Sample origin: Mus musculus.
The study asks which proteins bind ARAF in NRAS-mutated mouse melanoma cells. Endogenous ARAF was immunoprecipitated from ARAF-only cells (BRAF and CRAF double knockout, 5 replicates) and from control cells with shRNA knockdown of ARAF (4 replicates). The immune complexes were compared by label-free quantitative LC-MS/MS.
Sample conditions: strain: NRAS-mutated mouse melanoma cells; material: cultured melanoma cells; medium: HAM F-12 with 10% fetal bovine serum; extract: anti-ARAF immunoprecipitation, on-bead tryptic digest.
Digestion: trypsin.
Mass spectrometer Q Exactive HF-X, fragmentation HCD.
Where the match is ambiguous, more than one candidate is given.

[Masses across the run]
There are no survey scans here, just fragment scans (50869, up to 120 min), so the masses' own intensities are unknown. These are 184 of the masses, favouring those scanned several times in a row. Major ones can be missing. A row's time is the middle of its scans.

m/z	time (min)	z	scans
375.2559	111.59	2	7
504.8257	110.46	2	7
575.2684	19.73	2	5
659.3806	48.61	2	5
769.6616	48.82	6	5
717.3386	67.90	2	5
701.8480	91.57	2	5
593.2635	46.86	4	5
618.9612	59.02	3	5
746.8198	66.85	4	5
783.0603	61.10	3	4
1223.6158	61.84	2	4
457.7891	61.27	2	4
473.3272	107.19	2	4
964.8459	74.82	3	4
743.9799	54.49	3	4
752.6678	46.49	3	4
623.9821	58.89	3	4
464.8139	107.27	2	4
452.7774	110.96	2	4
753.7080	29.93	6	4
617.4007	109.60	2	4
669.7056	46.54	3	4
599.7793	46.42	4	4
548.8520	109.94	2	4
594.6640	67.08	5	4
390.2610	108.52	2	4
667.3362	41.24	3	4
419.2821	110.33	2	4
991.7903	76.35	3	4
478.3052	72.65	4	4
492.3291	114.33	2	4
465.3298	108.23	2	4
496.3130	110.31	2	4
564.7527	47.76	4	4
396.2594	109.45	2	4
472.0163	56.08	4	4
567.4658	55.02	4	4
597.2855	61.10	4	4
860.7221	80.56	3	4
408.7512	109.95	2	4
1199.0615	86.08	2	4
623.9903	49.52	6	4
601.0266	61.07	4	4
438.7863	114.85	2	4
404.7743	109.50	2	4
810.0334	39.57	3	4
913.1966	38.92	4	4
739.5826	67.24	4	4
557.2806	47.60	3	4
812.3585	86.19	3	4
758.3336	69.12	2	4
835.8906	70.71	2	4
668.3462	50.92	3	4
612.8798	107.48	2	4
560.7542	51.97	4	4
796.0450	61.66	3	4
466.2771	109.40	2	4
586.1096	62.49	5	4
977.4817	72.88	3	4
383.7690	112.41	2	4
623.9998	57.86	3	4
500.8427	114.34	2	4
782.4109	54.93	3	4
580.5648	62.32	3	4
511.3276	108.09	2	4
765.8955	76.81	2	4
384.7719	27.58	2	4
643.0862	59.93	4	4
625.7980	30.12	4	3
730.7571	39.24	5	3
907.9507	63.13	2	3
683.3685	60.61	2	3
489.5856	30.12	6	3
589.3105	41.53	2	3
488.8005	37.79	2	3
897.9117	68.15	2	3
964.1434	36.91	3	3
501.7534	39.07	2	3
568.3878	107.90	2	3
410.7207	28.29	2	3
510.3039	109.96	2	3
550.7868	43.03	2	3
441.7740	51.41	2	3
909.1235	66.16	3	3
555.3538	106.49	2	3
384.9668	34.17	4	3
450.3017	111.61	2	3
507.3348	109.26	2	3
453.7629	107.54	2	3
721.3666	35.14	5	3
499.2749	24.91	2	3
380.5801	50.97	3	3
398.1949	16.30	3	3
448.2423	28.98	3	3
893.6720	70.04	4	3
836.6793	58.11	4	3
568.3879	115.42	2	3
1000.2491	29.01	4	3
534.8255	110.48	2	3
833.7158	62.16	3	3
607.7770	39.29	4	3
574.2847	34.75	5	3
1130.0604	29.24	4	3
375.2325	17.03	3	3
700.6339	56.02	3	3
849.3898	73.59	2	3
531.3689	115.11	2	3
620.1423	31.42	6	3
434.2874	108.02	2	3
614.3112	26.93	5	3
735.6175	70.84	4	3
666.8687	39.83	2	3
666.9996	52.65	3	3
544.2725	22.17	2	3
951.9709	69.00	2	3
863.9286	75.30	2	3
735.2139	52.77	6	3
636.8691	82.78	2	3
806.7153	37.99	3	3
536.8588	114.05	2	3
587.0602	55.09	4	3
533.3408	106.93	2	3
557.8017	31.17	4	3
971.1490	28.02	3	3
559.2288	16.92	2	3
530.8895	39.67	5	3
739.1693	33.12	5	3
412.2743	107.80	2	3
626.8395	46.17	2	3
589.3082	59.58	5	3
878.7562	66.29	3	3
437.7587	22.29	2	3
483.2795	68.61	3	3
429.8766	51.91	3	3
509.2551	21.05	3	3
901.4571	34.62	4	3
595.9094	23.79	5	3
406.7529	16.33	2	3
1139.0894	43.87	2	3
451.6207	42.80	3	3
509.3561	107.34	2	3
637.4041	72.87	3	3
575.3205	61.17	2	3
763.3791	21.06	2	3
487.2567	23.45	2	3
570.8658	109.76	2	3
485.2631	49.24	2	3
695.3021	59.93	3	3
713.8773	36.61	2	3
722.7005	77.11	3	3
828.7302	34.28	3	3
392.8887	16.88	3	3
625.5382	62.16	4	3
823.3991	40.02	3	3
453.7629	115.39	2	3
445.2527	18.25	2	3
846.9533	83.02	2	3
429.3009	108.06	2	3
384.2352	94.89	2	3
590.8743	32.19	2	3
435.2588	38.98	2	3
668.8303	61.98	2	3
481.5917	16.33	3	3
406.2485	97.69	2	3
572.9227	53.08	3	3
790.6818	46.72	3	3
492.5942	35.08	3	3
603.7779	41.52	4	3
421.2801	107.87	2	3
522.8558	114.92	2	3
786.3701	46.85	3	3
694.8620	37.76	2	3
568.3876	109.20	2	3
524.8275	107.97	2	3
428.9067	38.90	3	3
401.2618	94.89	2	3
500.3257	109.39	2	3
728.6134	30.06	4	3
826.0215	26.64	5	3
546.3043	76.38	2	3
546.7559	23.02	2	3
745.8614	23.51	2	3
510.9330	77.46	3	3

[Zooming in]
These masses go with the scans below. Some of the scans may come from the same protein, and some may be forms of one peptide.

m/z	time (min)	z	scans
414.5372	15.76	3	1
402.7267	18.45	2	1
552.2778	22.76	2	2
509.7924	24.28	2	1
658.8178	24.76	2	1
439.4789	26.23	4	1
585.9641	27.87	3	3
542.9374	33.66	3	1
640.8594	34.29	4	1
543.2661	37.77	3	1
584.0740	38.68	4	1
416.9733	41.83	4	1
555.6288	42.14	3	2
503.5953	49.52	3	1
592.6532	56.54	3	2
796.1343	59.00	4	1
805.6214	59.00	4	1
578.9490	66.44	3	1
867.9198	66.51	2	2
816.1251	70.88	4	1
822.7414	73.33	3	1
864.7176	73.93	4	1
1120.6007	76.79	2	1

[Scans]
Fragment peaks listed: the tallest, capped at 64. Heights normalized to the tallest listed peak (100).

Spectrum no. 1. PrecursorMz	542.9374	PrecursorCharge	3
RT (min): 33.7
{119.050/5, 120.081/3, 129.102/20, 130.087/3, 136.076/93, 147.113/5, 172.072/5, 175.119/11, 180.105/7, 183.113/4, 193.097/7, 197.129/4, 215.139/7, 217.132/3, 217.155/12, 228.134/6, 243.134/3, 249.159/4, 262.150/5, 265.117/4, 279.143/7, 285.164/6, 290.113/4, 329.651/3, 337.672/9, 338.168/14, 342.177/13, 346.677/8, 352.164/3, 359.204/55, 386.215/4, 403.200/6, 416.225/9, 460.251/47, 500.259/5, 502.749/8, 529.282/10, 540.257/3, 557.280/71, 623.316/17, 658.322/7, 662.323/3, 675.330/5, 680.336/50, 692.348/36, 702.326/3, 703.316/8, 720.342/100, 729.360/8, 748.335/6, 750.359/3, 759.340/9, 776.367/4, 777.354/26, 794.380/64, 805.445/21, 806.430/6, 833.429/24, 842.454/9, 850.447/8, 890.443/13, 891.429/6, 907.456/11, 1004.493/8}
Best match: RQTNGYLNGYTPSR, 99%
Identified fragments:
b6	720.342
Imm-Y	136.076
b5	557.280
y7	794.380
y3	359.204
y6	680.336
y4	460.251
a6	692.348
y7-NH3	777.354
b7	833.429
y5	623.316
y3-NH3	342.177
y8-NH3	890.443
y1	175.119
y8	907.456
a5	529.282
b6-NH3	703.316
b9	1004.493
b9²⁺	502.749
b5²⁺	279.143
y3²⁺	180.105
b2	285.164
int. LN	228.134
int. NG	172.072
y2	262.150
b4	500.259
b3	386.215
int. YT	265.117
y7-H2O	776.367
b5-NH3	540.257
y6-H2O	662.323
b6-NH3²⁺	352.164
b6-H2O	702.326

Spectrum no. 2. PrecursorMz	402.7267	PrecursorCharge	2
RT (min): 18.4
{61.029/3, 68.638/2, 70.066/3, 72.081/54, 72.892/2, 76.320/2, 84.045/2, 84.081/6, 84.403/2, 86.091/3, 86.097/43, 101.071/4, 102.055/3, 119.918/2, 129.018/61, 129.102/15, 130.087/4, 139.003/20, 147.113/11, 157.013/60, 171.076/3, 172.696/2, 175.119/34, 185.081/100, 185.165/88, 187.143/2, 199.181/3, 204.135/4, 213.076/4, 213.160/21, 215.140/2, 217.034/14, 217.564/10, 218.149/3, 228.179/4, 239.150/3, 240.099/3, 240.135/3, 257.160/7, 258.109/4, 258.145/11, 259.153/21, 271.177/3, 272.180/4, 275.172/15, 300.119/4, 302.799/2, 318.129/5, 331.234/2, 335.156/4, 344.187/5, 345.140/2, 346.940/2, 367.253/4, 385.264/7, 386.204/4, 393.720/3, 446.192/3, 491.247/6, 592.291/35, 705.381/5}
Best match: VLTSEQK, 85%
Identified fragments:
a2	185.165
Imm-V	72.081
Imm-L/I	86.097
y5	592.291
b2	213.160
y2	275.172
y1-H2O	129.102
y1	147.113
y2-NH3	258.145
y2-H2O	257.160
Imm-K-NH3	84.081
y4	491.247
y6-H2O²⁺	344.187
int. TSE	318.129
y6	705.381
y3-H2O	386.204
y1-NH3	130.087
int. EQ	258.109
Imm-Q	101.071
int. TSE-H2O	300.119
Imm-E	102.055
precursor-H2O²⁺	393.720
int. EQ-H2O	240.099
int. SEQ	345.140
int. LT-CO	187.143
int. LT	215.140
Imm-E-H2O	84.045

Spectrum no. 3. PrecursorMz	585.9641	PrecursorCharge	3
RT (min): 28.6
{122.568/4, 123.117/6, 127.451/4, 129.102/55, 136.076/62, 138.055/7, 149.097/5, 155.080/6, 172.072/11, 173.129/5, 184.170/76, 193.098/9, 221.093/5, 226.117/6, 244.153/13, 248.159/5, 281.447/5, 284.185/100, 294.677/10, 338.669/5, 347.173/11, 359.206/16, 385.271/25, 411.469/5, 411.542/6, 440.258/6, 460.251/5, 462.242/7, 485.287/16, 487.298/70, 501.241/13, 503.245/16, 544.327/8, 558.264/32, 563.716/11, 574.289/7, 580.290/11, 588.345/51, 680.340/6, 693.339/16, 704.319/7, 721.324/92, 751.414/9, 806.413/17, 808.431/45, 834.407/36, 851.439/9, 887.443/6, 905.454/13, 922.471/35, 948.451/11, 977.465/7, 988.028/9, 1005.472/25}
Best match: RQTN[Deamidated]GYLNGYTPSRK, 90%; else RQ[Deamidated]TNGYLNGYTPSRK, 5%
The peaks do not settle the modification site.
Identified fragments (first sequence):
b6	721.324
y4	487.298
Imm-Y	136.076
y1-H2O	129.102
y5	588.345
y7	808.431
b7	834.407
y8	922.471
b5	558.264
b9	1005.472
a7	806.413
b9²⁺	503.245
y8-NH3	905.454
y4²⁺	244.153
b4	501.241
b8	948.451
int. NG	172.072
precursor-NH3³⁺	580.290
y5²⁺	294.677
y6	751.414
int. GY-CO	193.098
int. GY	221.093

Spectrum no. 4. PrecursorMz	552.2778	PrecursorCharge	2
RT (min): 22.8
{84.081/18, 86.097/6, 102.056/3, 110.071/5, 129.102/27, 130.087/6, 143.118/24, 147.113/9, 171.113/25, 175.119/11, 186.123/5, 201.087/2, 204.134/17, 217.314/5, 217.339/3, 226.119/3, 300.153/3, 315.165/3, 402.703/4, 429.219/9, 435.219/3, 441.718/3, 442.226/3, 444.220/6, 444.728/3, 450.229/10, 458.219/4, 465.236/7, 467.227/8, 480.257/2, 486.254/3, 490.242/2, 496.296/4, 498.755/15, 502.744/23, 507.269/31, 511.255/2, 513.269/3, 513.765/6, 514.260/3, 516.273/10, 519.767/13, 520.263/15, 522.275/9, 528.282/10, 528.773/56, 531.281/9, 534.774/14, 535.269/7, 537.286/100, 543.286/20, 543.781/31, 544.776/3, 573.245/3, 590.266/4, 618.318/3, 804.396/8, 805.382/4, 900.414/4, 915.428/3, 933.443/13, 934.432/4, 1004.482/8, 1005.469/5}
Best match: VAEWREEGK, 99%
Identified fragments:
y1-H2O	129.102
b2	171.113
a2	143.118
y8²⁺	502.744
Imm-K-NH3	84.081
y2	204.134
y7	933.443
y1	147.113
y6	804.396
y8	1004.482
y7²⁺	467.227
y1-NH3	130.087
y2-H2O	186.123
b7	900.414
y6²⁺	402.703
y7-H2O²⁺	458.219
b3	300.153
y7-H2O	915.428
Imm-E	102.056
y5	618.318
y3-H2O	315.165

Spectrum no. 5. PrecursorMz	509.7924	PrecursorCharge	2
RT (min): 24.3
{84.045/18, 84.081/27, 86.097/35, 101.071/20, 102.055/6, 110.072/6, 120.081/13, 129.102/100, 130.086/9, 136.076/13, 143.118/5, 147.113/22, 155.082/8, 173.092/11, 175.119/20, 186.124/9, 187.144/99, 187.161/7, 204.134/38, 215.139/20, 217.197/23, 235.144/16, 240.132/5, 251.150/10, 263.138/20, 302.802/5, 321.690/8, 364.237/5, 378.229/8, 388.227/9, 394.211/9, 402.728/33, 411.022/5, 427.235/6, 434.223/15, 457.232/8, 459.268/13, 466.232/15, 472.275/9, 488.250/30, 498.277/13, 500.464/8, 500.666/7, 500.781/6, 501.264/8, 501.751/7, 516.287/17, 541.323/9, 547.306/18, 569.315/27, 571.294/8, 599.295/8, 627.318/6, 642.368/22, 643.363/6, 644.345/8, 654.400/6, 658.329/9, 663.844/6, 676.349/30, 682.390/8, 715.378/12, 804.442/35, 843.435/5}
Best match: TLKEITEGK, 99%
Identified fragments:
y1-H2O	129.102
a2	187.144
y2	204.134
Imm-L/I	86.097
y7	804.442
y7²⁺	402.728
y6	676.349
Imm-K-NH3	84.081
y1	147.113
b2	215.139
y5	547.306
Imm-E-H2O	84.045
y4	434.223
y8²⁺	459.268
y2-H2O	186.124
y7-NH3²⁺	394.211
y1-NH3	130.086
b4	472.275
precursor-H2O²⁺	500.781
Imm-E	102.055
Another precursor seems to contribute: ARAQAALQAQQVNR [z=3] - y1 175.119, y3 388.227, b5 498.277, y4 516.287, b6 569.315, y5 644.345, y6 715.378, y7 843.435

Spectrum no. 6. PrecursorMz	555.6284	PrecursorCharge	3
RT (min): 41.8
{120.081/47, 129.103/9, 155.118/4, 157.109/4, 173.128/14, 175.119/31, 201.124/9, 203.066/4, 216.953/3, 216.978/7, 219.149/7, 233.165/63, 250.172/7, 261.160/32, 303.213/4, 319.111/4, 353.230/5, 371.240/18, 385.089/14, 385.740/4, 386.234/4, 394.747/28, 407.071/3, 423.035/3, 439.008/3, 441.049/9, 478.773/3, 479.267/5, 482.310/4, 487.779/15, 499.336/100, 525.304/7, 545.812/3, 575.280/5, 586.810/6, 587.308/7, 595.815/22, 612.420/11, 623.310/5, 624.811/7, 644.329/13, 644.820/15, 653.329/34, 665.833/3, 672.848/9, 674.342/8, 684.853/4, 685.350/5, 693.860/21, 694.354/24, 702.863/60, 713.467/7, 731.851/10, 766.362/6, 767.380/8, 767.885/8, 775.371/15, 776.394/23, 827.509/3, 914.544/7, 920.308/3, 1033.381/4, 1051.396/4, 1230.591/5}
Best match: LFVDTDADTRLSRR, 99%
Identified fragments:
a2	233.165
y12²⁺	702.863
Imm-F	120.081
y11²⁺	653.329
b2	261.160
y1	175.119
y6²⁺	394.747
y12-NH3²⁺	694.354
y13²⁺	776.394
y10²⁺	595.815
y12-H2O²⁺	693.860
int. TRL	371.240
y11-NH3²⁺	644.820
y8²⁺	487.779
int. LS-CO	173.128
y11-H2O²⁺	644.329
int. LS	201.124
y13-NH3²⁺	767.885
y10-NH3²⁺	587.308
y10-H2O²⁺	586.810
int. TRL-H2O	353.230
b11-NH3	1230.591
y8-NH3²⁺	479.267
y6-H2O²⁺	385.740
y6-NH3²⁺	386.234
y1-H2O	157.109
y8-H2O²⁺	478.773

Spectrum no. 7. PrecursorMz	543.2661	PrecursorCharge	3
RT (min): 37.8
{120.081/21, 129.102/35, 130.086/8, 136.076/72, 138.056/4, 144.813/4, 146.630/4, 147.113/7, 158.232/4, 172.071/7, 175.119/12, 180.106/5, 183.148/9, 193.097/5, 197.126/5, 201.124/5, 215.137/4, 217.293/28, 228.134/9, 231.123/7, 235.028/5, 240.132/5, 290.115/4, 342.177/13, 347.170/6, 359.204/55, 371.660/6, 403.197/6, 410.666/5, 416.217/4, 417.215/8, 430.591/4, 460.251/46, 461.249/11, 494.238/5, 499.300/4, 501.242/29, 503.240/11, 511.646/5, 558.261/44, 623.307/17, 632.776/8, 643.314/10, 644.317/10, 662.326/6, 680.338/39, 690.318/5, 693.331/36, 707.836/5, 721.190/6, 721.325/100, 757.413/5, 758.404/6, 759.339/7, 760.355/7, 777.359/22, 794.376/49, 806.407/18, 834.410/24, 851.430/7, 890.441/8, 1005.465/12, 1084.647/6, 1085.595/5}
Against scan 1, this peptide measures about 0.99 Da heavier. Shared peaks include scan 1's y1, y3, y3²⁺, y4, y5, y6 and y7. Shifted by that mass: scan 1's b4 to 501.242, b5 to 558.261, b6 to 721.325, b7 to 834.410, b9 to 1005.465.
Best match: RQTN[Deamidated]GYLNGYTPSR, 90%; else RQ[Deamidated]TNGYLNGYTPSR, 5%
The peaks do not settle the modification site.
Identified fragments (first sequence):
b6	721.325
Imm-Y	136.076
y3	359.204
y7	794.376
y4	460.251
b5	558.261
y6	680.338
a6	693.331
b4	501.242
b7	834.410
y7-NH3	777.359
y5	623.307
y3-NH3	342.177
b9	1005.465
y1	175.119
b9²⁺	503.240
int. LN	228.134
y8-NH3	890.441
int. NG	172.071
y6-H2O	662.326
y3²⁺	180.106
b9-H2O²⁺	494.238

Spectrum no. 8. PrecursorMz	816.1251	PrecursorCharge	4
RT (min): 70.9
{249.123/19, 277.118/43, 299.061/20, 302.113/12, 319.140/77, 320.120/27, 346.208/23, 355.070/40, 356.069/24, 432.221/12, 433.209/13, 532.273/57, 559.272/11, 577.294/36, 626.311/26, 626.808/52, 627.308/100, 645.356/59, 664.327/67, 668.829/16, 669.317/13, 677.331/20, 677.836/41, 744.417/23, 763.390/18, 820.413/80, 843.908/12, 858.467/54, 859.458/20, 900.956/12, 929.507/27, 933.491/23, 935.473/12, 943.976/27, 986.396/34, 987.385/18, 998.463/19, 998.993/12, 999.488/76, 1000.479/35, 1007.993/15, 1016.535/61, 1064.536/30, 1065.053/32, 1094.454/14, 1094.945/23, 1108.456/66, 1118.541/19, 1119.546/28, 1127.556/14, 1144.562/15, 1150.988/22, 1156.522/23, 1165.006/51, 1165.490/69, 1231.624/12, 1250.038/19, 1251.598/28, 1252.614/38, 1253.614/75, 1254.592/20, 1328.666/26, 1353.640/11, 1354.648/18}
Best match: AGDSEQT[Phospho]LQNHQQPNGGEPFLIGVSGGTASGK, 25%; else AGDS[Phospho]EQTLQNHQQPNGGEPFLIGVSGGTASGK, 25%
The peaks do not settle the modification site.
Identified fragments (first sequence):
y10	820.413
y8	664.327
b20²⁺	1108.456
b21²⁺	1165.006
y7	577.294
b18²⁺	986.396
y11	933.491
b23²⁺	1250.038
y9	763.390

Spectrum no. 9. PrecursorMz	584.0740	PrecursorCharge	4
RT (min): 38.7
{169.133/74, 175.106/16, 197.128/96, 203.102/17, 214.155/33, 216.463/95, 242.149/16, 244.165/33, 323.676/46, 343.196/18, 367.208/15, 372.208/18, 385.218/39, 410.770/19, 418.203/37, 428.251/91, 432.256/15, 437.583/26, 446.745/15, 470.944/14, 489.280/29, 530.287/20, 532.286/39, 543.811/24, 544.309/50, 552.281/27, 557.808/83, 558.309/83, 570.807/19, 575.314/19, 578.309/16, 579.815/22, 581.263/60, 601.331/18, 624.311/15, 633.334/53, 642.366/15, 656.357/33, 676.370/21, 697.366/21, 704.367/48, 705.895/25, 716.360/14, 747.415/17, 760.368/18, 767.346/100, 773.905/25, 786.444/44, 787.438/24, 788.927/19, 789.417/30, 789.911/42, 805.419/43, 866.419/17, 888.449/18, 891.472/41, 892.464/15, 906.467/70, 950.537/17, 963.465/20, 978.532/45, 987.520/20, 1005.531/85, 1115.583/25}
Best match: QITNTRPLAHPVVTTATFHTK, 99%
Identified fragments:
int. PV	197.128
y9	1005.531
b10-H2O²⁺ 13C	558.309
b10-H2O²⁺	557.808
int. PV-CO	169.133
y8	906.467
y5	633.334
y6	704.367
b9-NH3	978.532
y7	805.419
y4	532.286
y3	385.218
b12-NH3²⁺	656.357
a2	214.155
b9-H2O²⁺	489.280
b10-NH3	1115.583
b13-NH3²⁺	705.895
precursor-NH3⁴⁺	579.815
b6-NH3	697.366
y9-H2O	987.520
y11²⁺	601.331
b3	343.196
y8-H2O	888.449
int. TT	203.102
b2	242.149
int. TT-CO	175.106
y3-H2O	367.208

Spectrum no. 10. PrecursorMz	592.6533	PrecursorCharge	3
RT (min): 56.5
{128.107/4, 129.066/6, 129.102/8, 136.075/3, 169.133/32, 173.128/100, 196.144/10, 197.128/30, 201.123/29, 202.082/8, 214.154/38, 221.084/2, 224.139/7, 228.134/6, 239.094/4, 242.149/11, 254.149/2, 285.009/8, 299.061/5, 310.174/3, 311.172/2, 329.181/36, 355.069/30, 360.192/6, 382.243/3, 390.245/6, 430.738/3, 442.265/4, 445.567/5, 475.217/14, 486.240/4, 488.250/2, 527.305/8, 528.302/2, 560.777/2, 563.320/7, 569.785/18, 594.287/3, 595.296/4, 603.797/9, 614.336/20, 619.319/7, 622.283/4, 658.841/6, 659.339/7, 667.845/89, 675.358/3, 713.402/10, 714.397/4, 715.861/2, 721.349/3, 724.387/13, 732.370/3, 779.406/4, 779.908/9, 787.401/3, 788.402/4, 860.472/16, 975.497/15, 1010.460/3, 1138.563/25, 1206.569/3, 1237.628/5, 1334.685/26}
Best match: TVQIPVYDFVSHSRK, 99%
Identified fragments:
a2	173.128
y11²⁺	667.845
int. QI-CO	214.154
b3	329.181
int. PV-CO	169.133
int. PV	197.128
b2	201.123
y11	1334.685
y9	1138.563
y5	614.336
y9²⁺	569.785
y7	860.472
y8	975.497
int. PVYD	475.217
y12²⁺	724.387
int. QI	242.149
y6	713.402
y13-NH3²⁺	779.908
y1-H2O	129.102
y4	527.305
y10²⁺	619.319
y11-H2O²⁺ 13C	659.339
int. VQ	228.134
y11-H2O²⁺	658.841
int. PVY	360.192
y3	390.245
y10	1237.628
int. PVYDF	622.283
y13-H2O²⁺	779.406
b4	442.265
y7²⁺	430.738
Imm-Y	136.075
y8²⁺	488.250
b3-H2O	311.172
y9-H2O²⁺	560.777

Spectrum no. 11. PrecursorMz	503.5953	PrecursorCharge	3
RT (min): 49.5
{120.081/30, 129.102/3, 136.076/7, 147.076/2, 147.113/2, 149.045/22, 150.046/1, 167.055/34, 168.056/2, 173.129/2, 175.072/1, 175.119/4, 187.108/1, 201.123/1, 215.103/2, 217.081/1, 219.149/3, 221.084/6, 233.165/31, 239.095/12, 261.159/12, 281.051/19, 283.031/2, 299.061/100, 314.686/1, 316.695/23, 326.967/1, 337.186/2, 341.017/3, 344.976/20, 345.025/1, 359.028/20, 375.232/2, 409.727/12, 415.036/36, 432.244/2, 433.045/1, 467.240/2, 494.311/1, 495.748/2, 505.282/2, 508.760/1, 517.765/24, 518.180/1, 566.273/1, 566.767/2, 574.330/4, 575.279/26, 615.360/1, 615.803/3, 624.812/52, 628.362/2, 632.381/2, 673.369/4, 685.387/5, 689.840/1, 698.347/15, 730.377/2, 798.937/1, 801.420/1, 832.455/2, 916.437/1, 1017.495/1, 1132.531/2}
Compared with scan 6, the neutral mass is about 156.10 Da lighter. Shared peaks include scan 6's b2 and y1. Moved by the same mass, divided by the ion's charge: scan 6's y6²⁺ to 316.695 (y5²⁺ here), y8²⁺ to 409.727 (y7²⁺ here), y10²⁺ to 517.765 (y9²⁺ here), y11²⁺ to 575.279 (y10²⁺ here), y12²⁺ to 624.812 (y11²⁺ here).
Best match: LFVDTDADTRLSR, 99%
Identified fragments:
y11²⁺	624.812
a2	233.165
Imm-F	120.081
y10²⁺	575.279
y9²⁺	517.765
y5²⁺	316.695
y12²⁺	698.347
y7²⁺	409.727
b2	261.159
y1	175.119
b11-NH3²⁺	615.803
int. VD	215.103
y10-NH3	1132.531
y10-NH3²⁺	566.767
int. LS-CO	173.129
y5	632.381
y6-NH3	730.377
y3	375.232
y8²⁺	467.240
y7-NH3	801.420
y10-H2O²⁺	566.273
int. LS	201.123
y9-NH3	1017.495
y9-H2O²⁺	508.760
y5-NH3	615.360
int. DT	217.081
int. VD-CO	187.108
Another precursor seems to contribute: SSFGPVGLDK [z=2] - y1 147.113, b2 175.072, y4 432.244, y6 628.362, y7 685.387, y8 832.455

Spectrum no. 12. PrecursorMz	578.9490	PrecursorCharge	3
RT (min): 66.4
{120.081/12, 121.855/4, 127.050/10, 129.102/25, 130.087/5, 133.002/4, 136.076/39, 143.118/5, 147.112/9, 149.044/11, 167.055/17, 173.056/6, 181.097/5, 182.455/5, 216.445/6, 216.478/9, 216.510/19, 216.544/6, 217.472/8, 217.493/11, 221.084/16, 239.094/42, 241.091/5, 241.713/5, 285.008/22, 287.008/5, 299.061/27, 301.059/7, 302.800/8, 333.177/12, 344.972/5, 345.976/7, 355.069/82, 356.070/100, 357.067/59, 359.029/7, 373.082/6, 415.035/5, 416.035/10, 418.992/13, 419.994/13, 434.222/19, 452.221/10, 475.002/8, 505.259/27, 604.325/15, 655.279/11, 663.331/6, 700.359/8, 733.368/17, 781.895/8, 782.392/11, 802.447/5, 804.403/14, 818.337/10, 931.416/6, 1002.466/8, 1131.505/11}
Best match: GDYYRYLAEVATGEK, 99%
Identified fragments:
Imm-Y	136.076
y5	505.259
y1-H2O	129.102
y4	434.222
y7	733.368
y6	604.325
y8	804.403
y3	333.177
y13²⁺ 13C	782.392
b9	1131.505
b5	655.279
b6	818.337
y1	147.112
y13²⁺	781.895
y12²⁺	700.359
b8	1002.466
b7	931.416
b2	173.056
y1-NH3	130.087

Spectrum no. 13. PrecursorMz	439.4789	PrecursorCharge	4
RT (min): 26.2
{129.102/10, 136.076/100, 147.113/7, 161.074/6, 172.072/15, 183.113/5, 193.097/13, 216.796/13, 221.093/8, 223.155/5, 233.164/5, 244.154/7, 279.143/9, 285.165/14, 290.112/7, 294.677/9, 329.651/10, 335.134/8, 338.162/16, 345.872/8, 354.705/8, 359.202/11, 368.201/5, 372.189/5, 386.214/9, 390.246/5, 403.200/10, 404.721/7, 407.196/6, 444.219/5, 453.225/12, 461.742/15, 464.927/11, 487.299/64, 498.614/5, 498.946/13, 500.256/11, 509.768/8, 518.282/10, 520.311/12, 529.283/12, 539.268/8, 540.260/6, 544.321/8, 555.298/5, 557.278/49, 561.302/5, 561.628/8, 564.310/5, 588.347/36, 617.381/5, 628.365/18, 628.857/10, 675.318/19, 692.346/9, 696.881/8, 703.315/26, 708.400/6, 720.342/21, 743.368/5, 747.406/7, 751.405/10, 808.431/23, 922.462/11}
Against scan 3, this peptide measures about 0.98 Da lighter. Shared peaks include that scan's y4, y4²⁺, y5, y5²⁺, y6, y7 and y8. Moved by the same mass: that scan's b4 to 500.256, b5 to 557.278, b6 to 720.342.
Best match: RQTNGYLNGYTPSRK, 99%
Identified fragments:
Imm-Y	136.076
y4	487.299
b5	557.278
y5	588.347
b6-NH3	703.315
y7	808.431
b6	720.342
y8²⁺	461.742
int. NG	172.072
b2	285.165
int. GY-CO	193.097
y8-NH3²⁺	453.225
a5	529.283
b4	500.256
y8	922.462
y1-H2O	129.102
y9²⁺	518.282
y6	751.405
b3	386.214
b5²⁺	279.143
y5²⁺	294.677
a6	692.346
int. NGY	335.134
int. GY	221.093
y9-NH3²⁺	509.768
b5-H2O	539.268
y1	147.113
y7²⁺	404.721
y4²⁺	244.154
b5-NH3	540.260
b3-H2O	368.201
y3	390.246

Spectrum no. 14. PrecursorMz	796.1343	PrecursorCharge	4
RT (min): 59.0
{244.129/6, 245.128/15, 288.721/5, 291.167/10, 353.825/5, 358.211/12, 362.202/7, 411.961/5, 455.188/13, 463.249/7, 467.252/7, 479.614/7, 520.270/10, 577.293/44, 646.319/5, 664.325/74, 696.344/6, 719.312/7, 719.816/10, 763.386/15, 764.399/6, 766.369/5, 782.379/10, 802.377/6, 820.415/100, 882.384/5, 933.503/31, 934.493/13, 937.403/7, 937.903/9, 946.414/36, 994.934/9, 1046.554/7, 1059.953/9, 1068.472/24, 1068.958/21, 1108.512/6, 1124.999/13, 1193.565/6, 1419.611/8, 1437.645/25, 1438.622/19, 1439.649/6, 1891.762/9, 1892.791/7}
Best match: AGDSEQTLQNHQQPNGGEPFLIGVSGGTASGK, 90%
Identified fragments:
y10	820.415
y8	664.325
y7	577.293
b18²⁺	946.414
y11	933.503
b13	1437.645
b20²⁺	1068.472
y9	763.386
int. PF	245.128
int. PNGGE	455.188
b21²⁺	1124.999
int. PFL	358.211
b13²⁺ 13C	719.816
y6	520.270
y3	291.167
b18-NH3²⁺	937.903
b19²⁺	994.934
b20-NH3²⁺	1059.953
b13-H2O	1419.611
b18-H2O²⁺	937.403
b13²⁺	719.312
y11²⁺	467.252
y5	463.249
y4	362.202
int. GVS	244.129
y8-H2O	646.319

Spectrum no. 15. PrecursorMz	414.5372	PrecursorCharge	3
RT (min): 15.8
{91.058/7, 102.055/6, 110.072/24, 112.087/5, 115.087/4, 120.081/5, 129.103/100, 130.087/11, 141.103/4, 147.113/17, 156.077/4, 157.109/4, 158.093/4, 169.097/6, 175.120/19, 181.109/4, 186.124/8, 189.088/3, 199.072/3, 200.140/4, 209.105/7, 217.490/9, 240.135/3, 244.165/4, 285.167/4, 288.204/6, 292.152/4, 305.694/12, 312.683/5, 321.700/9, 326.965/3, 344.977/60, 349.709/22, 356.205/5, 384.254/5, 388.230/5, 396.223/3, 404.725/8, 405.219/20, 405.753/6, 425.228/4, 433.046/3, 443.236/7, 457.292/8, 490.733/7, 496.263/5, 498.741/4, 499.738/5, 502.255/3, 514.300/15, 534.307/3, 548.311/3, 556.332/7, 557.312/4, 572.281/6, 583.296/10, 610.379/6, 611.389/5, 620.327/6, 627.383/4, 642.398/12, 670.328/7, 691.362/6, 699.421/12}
Best match: RQASESSSRPH, 90%
Identified fragments:
Imm-H	110.072
y5	583.296
b4	443.236
y6	670.328
b5	572.281
Imm-E	102.055
b3	356.205
y4	496.263
Imm-R-NH3	112.087
b2	285.167
y1	156.077
b4-H2O	425.228
y5²⁺	292.152

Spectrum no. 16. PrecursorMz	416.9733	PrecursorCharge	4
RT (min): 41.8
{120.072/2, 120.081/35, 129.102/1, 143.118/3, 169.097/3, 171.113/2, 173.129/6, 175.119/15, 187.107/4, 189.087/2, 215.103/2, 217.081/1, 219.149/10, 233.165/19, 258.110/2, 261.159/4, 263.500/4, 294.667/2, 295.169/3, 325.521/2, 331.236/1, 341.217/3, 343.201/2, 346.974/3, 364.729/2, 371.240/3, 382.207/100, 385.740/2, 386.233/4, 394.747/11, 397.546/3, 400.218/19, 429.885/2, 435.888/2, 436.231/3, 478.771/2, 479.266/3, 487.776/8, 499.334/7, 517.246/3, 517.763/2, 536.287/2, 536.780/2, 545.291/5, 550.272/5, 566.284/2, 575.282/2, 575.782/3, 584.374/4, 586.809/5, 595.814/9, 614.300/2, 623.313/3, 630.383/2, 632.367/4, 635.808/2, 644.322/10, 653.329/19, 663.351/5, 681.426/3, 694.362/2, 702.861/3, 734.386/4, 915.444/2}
The same neutral mass as scan 6, in a different charge state and at about the same time. Shared peaks include scan 6's b2, y1, y6²⁺, y8²⁺, y10²⁺, y11²⁺ and y12²⁺.
Best match: LFVDTDADTRLSRR, 99%
Identified fragments:
Imm-F	120.081
a2	233.165
y11²⁺	653.329
y1	175.119
y6²⁺	394.747
y11-H2O²⁺	644.322
y10²⁺	595.814
y8²⁺	487.776
y10-H2O²⁺	586.809
y9²⁺	545.291
int. VD-CO	187.107
b2	261.159
y6-NH3²⁺	386.233
y6³⁺	263.500
y12²⁺	702.861
y10³⁺	397.546
int. TRL	371.240
y8-NH3²⁺	479.266
int. VD	215.103
y9-H2O²⁺	536.287
int. DT-CO	189.087
y8-H2O²⁺	478.771
y11³⁺	435.888
y8³⁺	325.521
y9-NH3²⁺	536.780
y6-H2O²⁺	385.740
int. DT	217.081

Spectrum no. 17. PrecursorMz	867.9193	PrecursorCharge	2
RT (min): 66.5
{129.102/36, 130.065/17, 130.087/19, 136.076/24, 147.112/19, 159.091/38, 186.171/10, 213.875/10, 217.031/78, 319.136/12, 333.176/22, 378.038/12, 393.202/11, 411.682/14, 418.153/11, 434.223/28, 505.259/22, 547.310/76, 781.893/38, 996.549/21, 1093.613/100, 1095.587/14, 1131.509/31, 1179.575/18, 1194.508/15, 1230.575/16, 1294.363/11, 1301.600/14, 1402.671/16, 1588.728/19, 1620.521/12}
Same neutral mass as scan 12, at another charge and at about the same time. Shared peaks include scan 12's b9, y1, y3, y4, y5 and y13²⁺.
Best match: GDYYRYLAEVATGEK, 90%
Identified fragments:
y13²⁺	781.893
y1-H2O	129.102
b9	1131.509
y4	434.223
Imm-Y	136.076
y3	333.176
y5	505.259
y1	147.112
y1-NH3	130.087
b14	1588.728
b10	1230.575
b12	1402.671
b11	1301.600

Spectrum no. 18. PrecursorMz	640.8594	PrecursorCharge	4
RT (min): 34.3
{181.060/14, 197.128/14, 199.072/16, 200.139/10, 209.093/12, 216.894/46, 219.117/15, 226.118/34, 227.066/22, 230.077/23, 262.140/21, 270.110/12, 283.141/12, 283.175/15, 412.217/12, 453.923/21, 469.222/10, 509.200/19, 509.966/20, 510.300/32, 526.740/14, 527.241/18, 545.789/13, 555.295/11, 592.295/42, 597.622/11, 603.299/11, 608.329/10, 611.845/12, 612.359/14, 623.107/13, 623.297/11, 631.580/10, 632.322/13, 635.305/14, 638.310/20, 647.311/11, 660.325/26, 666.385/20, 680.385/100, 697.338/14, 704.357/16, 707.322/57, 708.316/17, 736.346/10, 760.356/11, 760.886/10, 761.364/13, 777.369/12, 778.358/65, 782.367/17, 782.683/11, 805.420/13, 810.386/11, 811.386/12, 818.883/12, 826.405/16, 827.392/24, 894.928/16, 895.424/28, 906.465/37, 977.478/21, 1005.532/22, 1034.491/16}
Relative to scan 9, the neutral mass is about 227.14 Da heavier. Shared peaks include scan 9's y7, y8 and y9.
Best match: ARQITNTRPLAHPVVTTATFHTK, 60%
Identified fragments:
b12²⁺	680.385
y8	906.465
y9	1005.532
b12³⁺	453.923
y7	805.420
b11²⁺	611.845

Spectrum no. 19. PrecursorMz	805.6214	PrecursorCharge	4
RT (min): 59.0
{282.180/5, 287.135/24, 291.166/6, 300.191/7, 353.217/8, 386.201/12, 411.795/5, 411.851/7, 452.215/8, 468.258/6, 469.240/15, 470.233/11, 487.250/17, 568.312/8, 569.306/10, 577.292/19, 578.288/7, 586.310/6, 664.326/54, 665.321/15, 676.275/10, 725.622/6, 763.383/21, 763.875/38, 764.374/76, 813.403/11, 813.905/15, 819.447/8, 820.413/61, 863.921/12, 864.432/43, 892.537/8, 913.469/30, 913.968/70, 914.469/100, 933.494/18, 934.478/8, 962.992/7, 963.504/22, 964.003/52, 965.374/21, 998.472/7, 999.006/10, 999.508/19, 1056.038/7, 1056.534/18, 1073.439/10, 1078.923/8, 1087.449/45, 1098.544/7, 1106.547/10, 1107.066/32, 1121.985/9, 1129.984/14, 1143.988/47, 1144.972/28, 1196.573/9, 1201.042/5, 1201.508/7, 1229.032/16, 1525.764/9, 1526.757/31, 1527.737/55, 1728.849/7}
Best match: AGDSEQTLQNHQQPNGGEPFLIGVSGGTASGK with a calcium ion in place of two protons (+37.947 Da) (unlocalised), 40%
Identified fragments:
y10	820.413
y8	664.326
b21²⁺	1143.988
b20²⁺	1087.449
y19-NH3²⁺	864.432
int. GGTA	287.135
y9	763.383
b18²⁺	965.374
y7	577.292
y11	933.494
int. EPFL	487.250
b23²⁺	1229.032
b20-NH3²⁺	1078.923
y3	291.166

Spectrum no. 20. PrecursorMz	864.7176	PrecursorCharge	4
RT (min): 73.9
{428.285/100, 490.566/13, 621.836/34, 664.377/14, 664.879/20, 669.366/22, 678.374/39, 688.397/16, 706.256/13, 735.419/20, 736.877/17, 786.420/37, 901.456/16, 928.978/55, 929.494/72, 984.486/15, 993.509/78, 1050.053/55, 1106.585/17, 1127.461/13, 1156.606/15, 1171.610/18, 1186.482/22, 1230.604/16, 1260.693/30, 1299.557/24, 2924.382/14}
Best match: SIGVRIKEETEIIEGEVVEIQIDRPATGTGSK isolated at M+2, 60%
Identified fragments:
y19²⁺	993.509
y20²⁺	1050.053
y18²⁺	928.978
b12²⁺	678.374
y15²⁺	786.420
b11²⁺	621.836
b12-H2O²⁺	669.366
y21²⁺	1106.585
y14²⁺	736.877
y19-H2O²⁺	984.486

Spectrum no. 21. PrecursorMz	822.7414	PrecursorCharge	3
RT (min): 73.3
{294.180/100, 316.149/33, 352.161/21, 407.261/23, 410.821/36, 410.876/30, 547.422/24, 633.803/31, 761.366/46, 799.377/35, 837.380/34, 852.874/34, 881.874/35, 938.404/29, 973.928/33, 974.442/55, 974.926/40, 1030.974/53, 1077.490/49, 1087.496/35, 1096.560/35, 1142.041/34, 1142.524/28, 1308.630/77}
Best match: ALKGQFNFDHPDAFDNELIFK, 90%
Identified fragments:
y2	294.180
y11	1308.630
y18²⁺	1077.490
y19³⁺	761.366
y9	1096.560
b17²⁺	973.928
y3	407.261

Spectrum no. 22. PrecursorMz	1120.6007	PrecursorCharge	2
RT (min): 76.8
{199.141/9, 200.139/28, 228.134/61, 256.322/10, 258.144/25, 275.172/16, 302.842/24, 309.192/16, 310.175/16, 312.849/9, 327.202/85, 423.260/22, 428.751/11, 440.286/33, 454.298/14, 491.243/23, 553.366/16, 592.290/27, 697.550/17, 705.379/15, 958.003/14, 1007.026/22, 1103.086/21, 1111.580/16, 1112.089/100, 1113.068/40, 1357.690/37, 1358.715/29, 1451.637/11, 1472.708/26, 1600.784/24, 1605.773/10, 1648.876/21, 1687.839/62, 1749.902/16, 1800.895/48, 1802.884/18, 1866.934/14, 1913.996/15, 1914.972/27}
Compared with scan 2, the neutral mass is about 1435.75 Da heavier. Shared peaks include scan 2's y2, y4, y5 and y6. Shifted by that mass: scan 2's b2 to 1648.876 (b14 here).
Best match: QVVILSQDSFYRVLTSEQK, 99%
Identified fragments:
precursor-NH3²⁺	1112.089
b3	327.202
y14	1687.839
b2	228.134
y15	1800.895
y11	1357.690
b4	440.286
a2	200.139
y5	592.290
y12	1472.708
y2-NH3	258.144
y13	1600.784
y4	491.243
b4-NH3	423.260
y17²⁺	1007.026
b14	1648.876
b3-H2O	309.192
y2	275.172
precursor-H2O²⁺	1111.580
b3-NH3	310.175
b5	553.366
y16	1913.996
y6	705.379
int. VV	199.141

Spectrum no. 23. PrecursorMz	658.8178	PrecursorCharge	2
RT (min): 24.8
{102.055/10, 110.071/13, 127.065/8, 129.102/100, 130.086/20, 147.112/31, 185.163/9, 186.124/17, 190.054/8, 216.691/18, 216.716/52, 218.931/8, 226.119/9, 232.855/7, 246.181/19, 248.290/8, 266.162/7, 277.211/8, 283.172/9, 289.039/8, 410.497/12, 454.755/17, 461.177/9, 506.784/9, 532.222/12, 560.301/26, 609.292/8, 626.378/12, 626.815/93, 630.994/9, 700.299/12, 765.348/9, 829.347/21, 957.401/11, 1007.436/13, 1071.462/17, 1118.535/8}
Best match: [Acetyl]-M[Oxidation]DRAPAEQNVK, 99%
Identified fragments:
y1-H2O	129.102
precursor-CH4SO²⁺	626.815
y1	147.112
b7	829.347
y1-NH3	130.086
y2	246.181
b9	1071.462
b4	532.222
b6	700.299
b8	957.401
Imm-E	102.055
b7-CH4SO	765.348
y9²⁺	506.784
b3	461.177
b1	190.054

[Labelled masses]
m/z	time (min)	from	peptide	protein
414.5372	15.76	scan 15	RQASESSSRPH	Uck2
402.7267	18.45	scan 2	VLTSEQK	Uck2
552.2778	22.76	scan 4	VAEWREEGK	Ruvbl2
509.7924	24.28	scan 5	TLKEITEGK	Uck2
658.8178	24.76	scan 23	[Acetyl]-M[Oxidation]DRAPAEQNVK	Secisbp2l
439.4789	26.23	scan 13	RQTNGYLNGYTPSRK	Uck2
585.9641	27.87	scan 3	RQTN[Deamidated]GYLNGYTPSRK (site uncertain)	Uck2
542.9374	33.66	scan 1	RQTNGYLNGYTPSR	Uck2
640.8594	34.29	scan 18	ARQITNTRPLAHPVVTTATFHTK (uncertain)	Secisbp2l, if the peptide is right
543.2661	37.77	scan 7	RQTN[Deamidated]GYLNGYTPSR (site uncertain)	Uck2
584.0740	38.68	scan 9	QITNTRPLAHPVVTTATFHTK	Secisbp2l
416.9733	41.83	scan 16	LFVDTDADTRLSRR	Uck2
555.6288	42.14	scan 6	LFVDTDADTRLSRR	Uck2
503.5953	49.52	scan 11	LFVDTDADTRLSR	Uck2
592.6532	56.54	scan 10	TVQIPVYDFVSHSRK	Uck2
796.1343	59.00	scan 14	AGDSEQTLQNHQQPNGGEPFLIGVSGGTASGK	Uck2
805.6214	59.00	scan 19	AGDSEQTLQNHQQPNGGEPFLIGVSGGTASGK, carrying a calcium ion in place of two protons (+37.947 Da) at an undetermined site (only a guess)	Uck2, if the peptide is right
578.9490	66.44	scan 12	GDYYRYLAEVATGEK	Ywhag
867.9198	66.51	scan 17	GDYYRYLAEVATGEK	Ywhag
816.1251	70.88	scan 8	AGDSEQT[Phospho]LQNHQQPNGGEPFLIGVSGGTASGK (only a guess)	Uck2, if the peptide is right
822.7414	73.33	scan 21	ALKGQFNFDHPDAFDNELIFK	Uck2
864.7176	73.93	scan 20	SIGVRIKEETEIIEGEVVEIQIDRPATGTGSK isolated at M+2 (uncertain)	Ruvbl2, if the peptide is right
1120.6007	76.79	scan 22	QVVILSQDSFYRVLTSEQK	Uck2

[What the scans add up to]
- Scans 1, 2, 3, 5, 6, 7, 10, 11, 13, 14, 15, 16, 21 and 22: 11 peptides of Uridine-cytidine kinase 2 (Uck2, Q99PM9). These scans cover residues 2-33, 55-73, 76-120, 153-166 and 236-261 of its 261 residues. Scans 8 and 19 may belong here too.
- Scans 9 and 23: 2 peptides of Selenocysteine insertion sequence-binding protein 2-like (Secisbp2l, Q6A098). These scans cover residues 1-11 and 506-526 of its 1086 residues. Scan 18 may belong here too.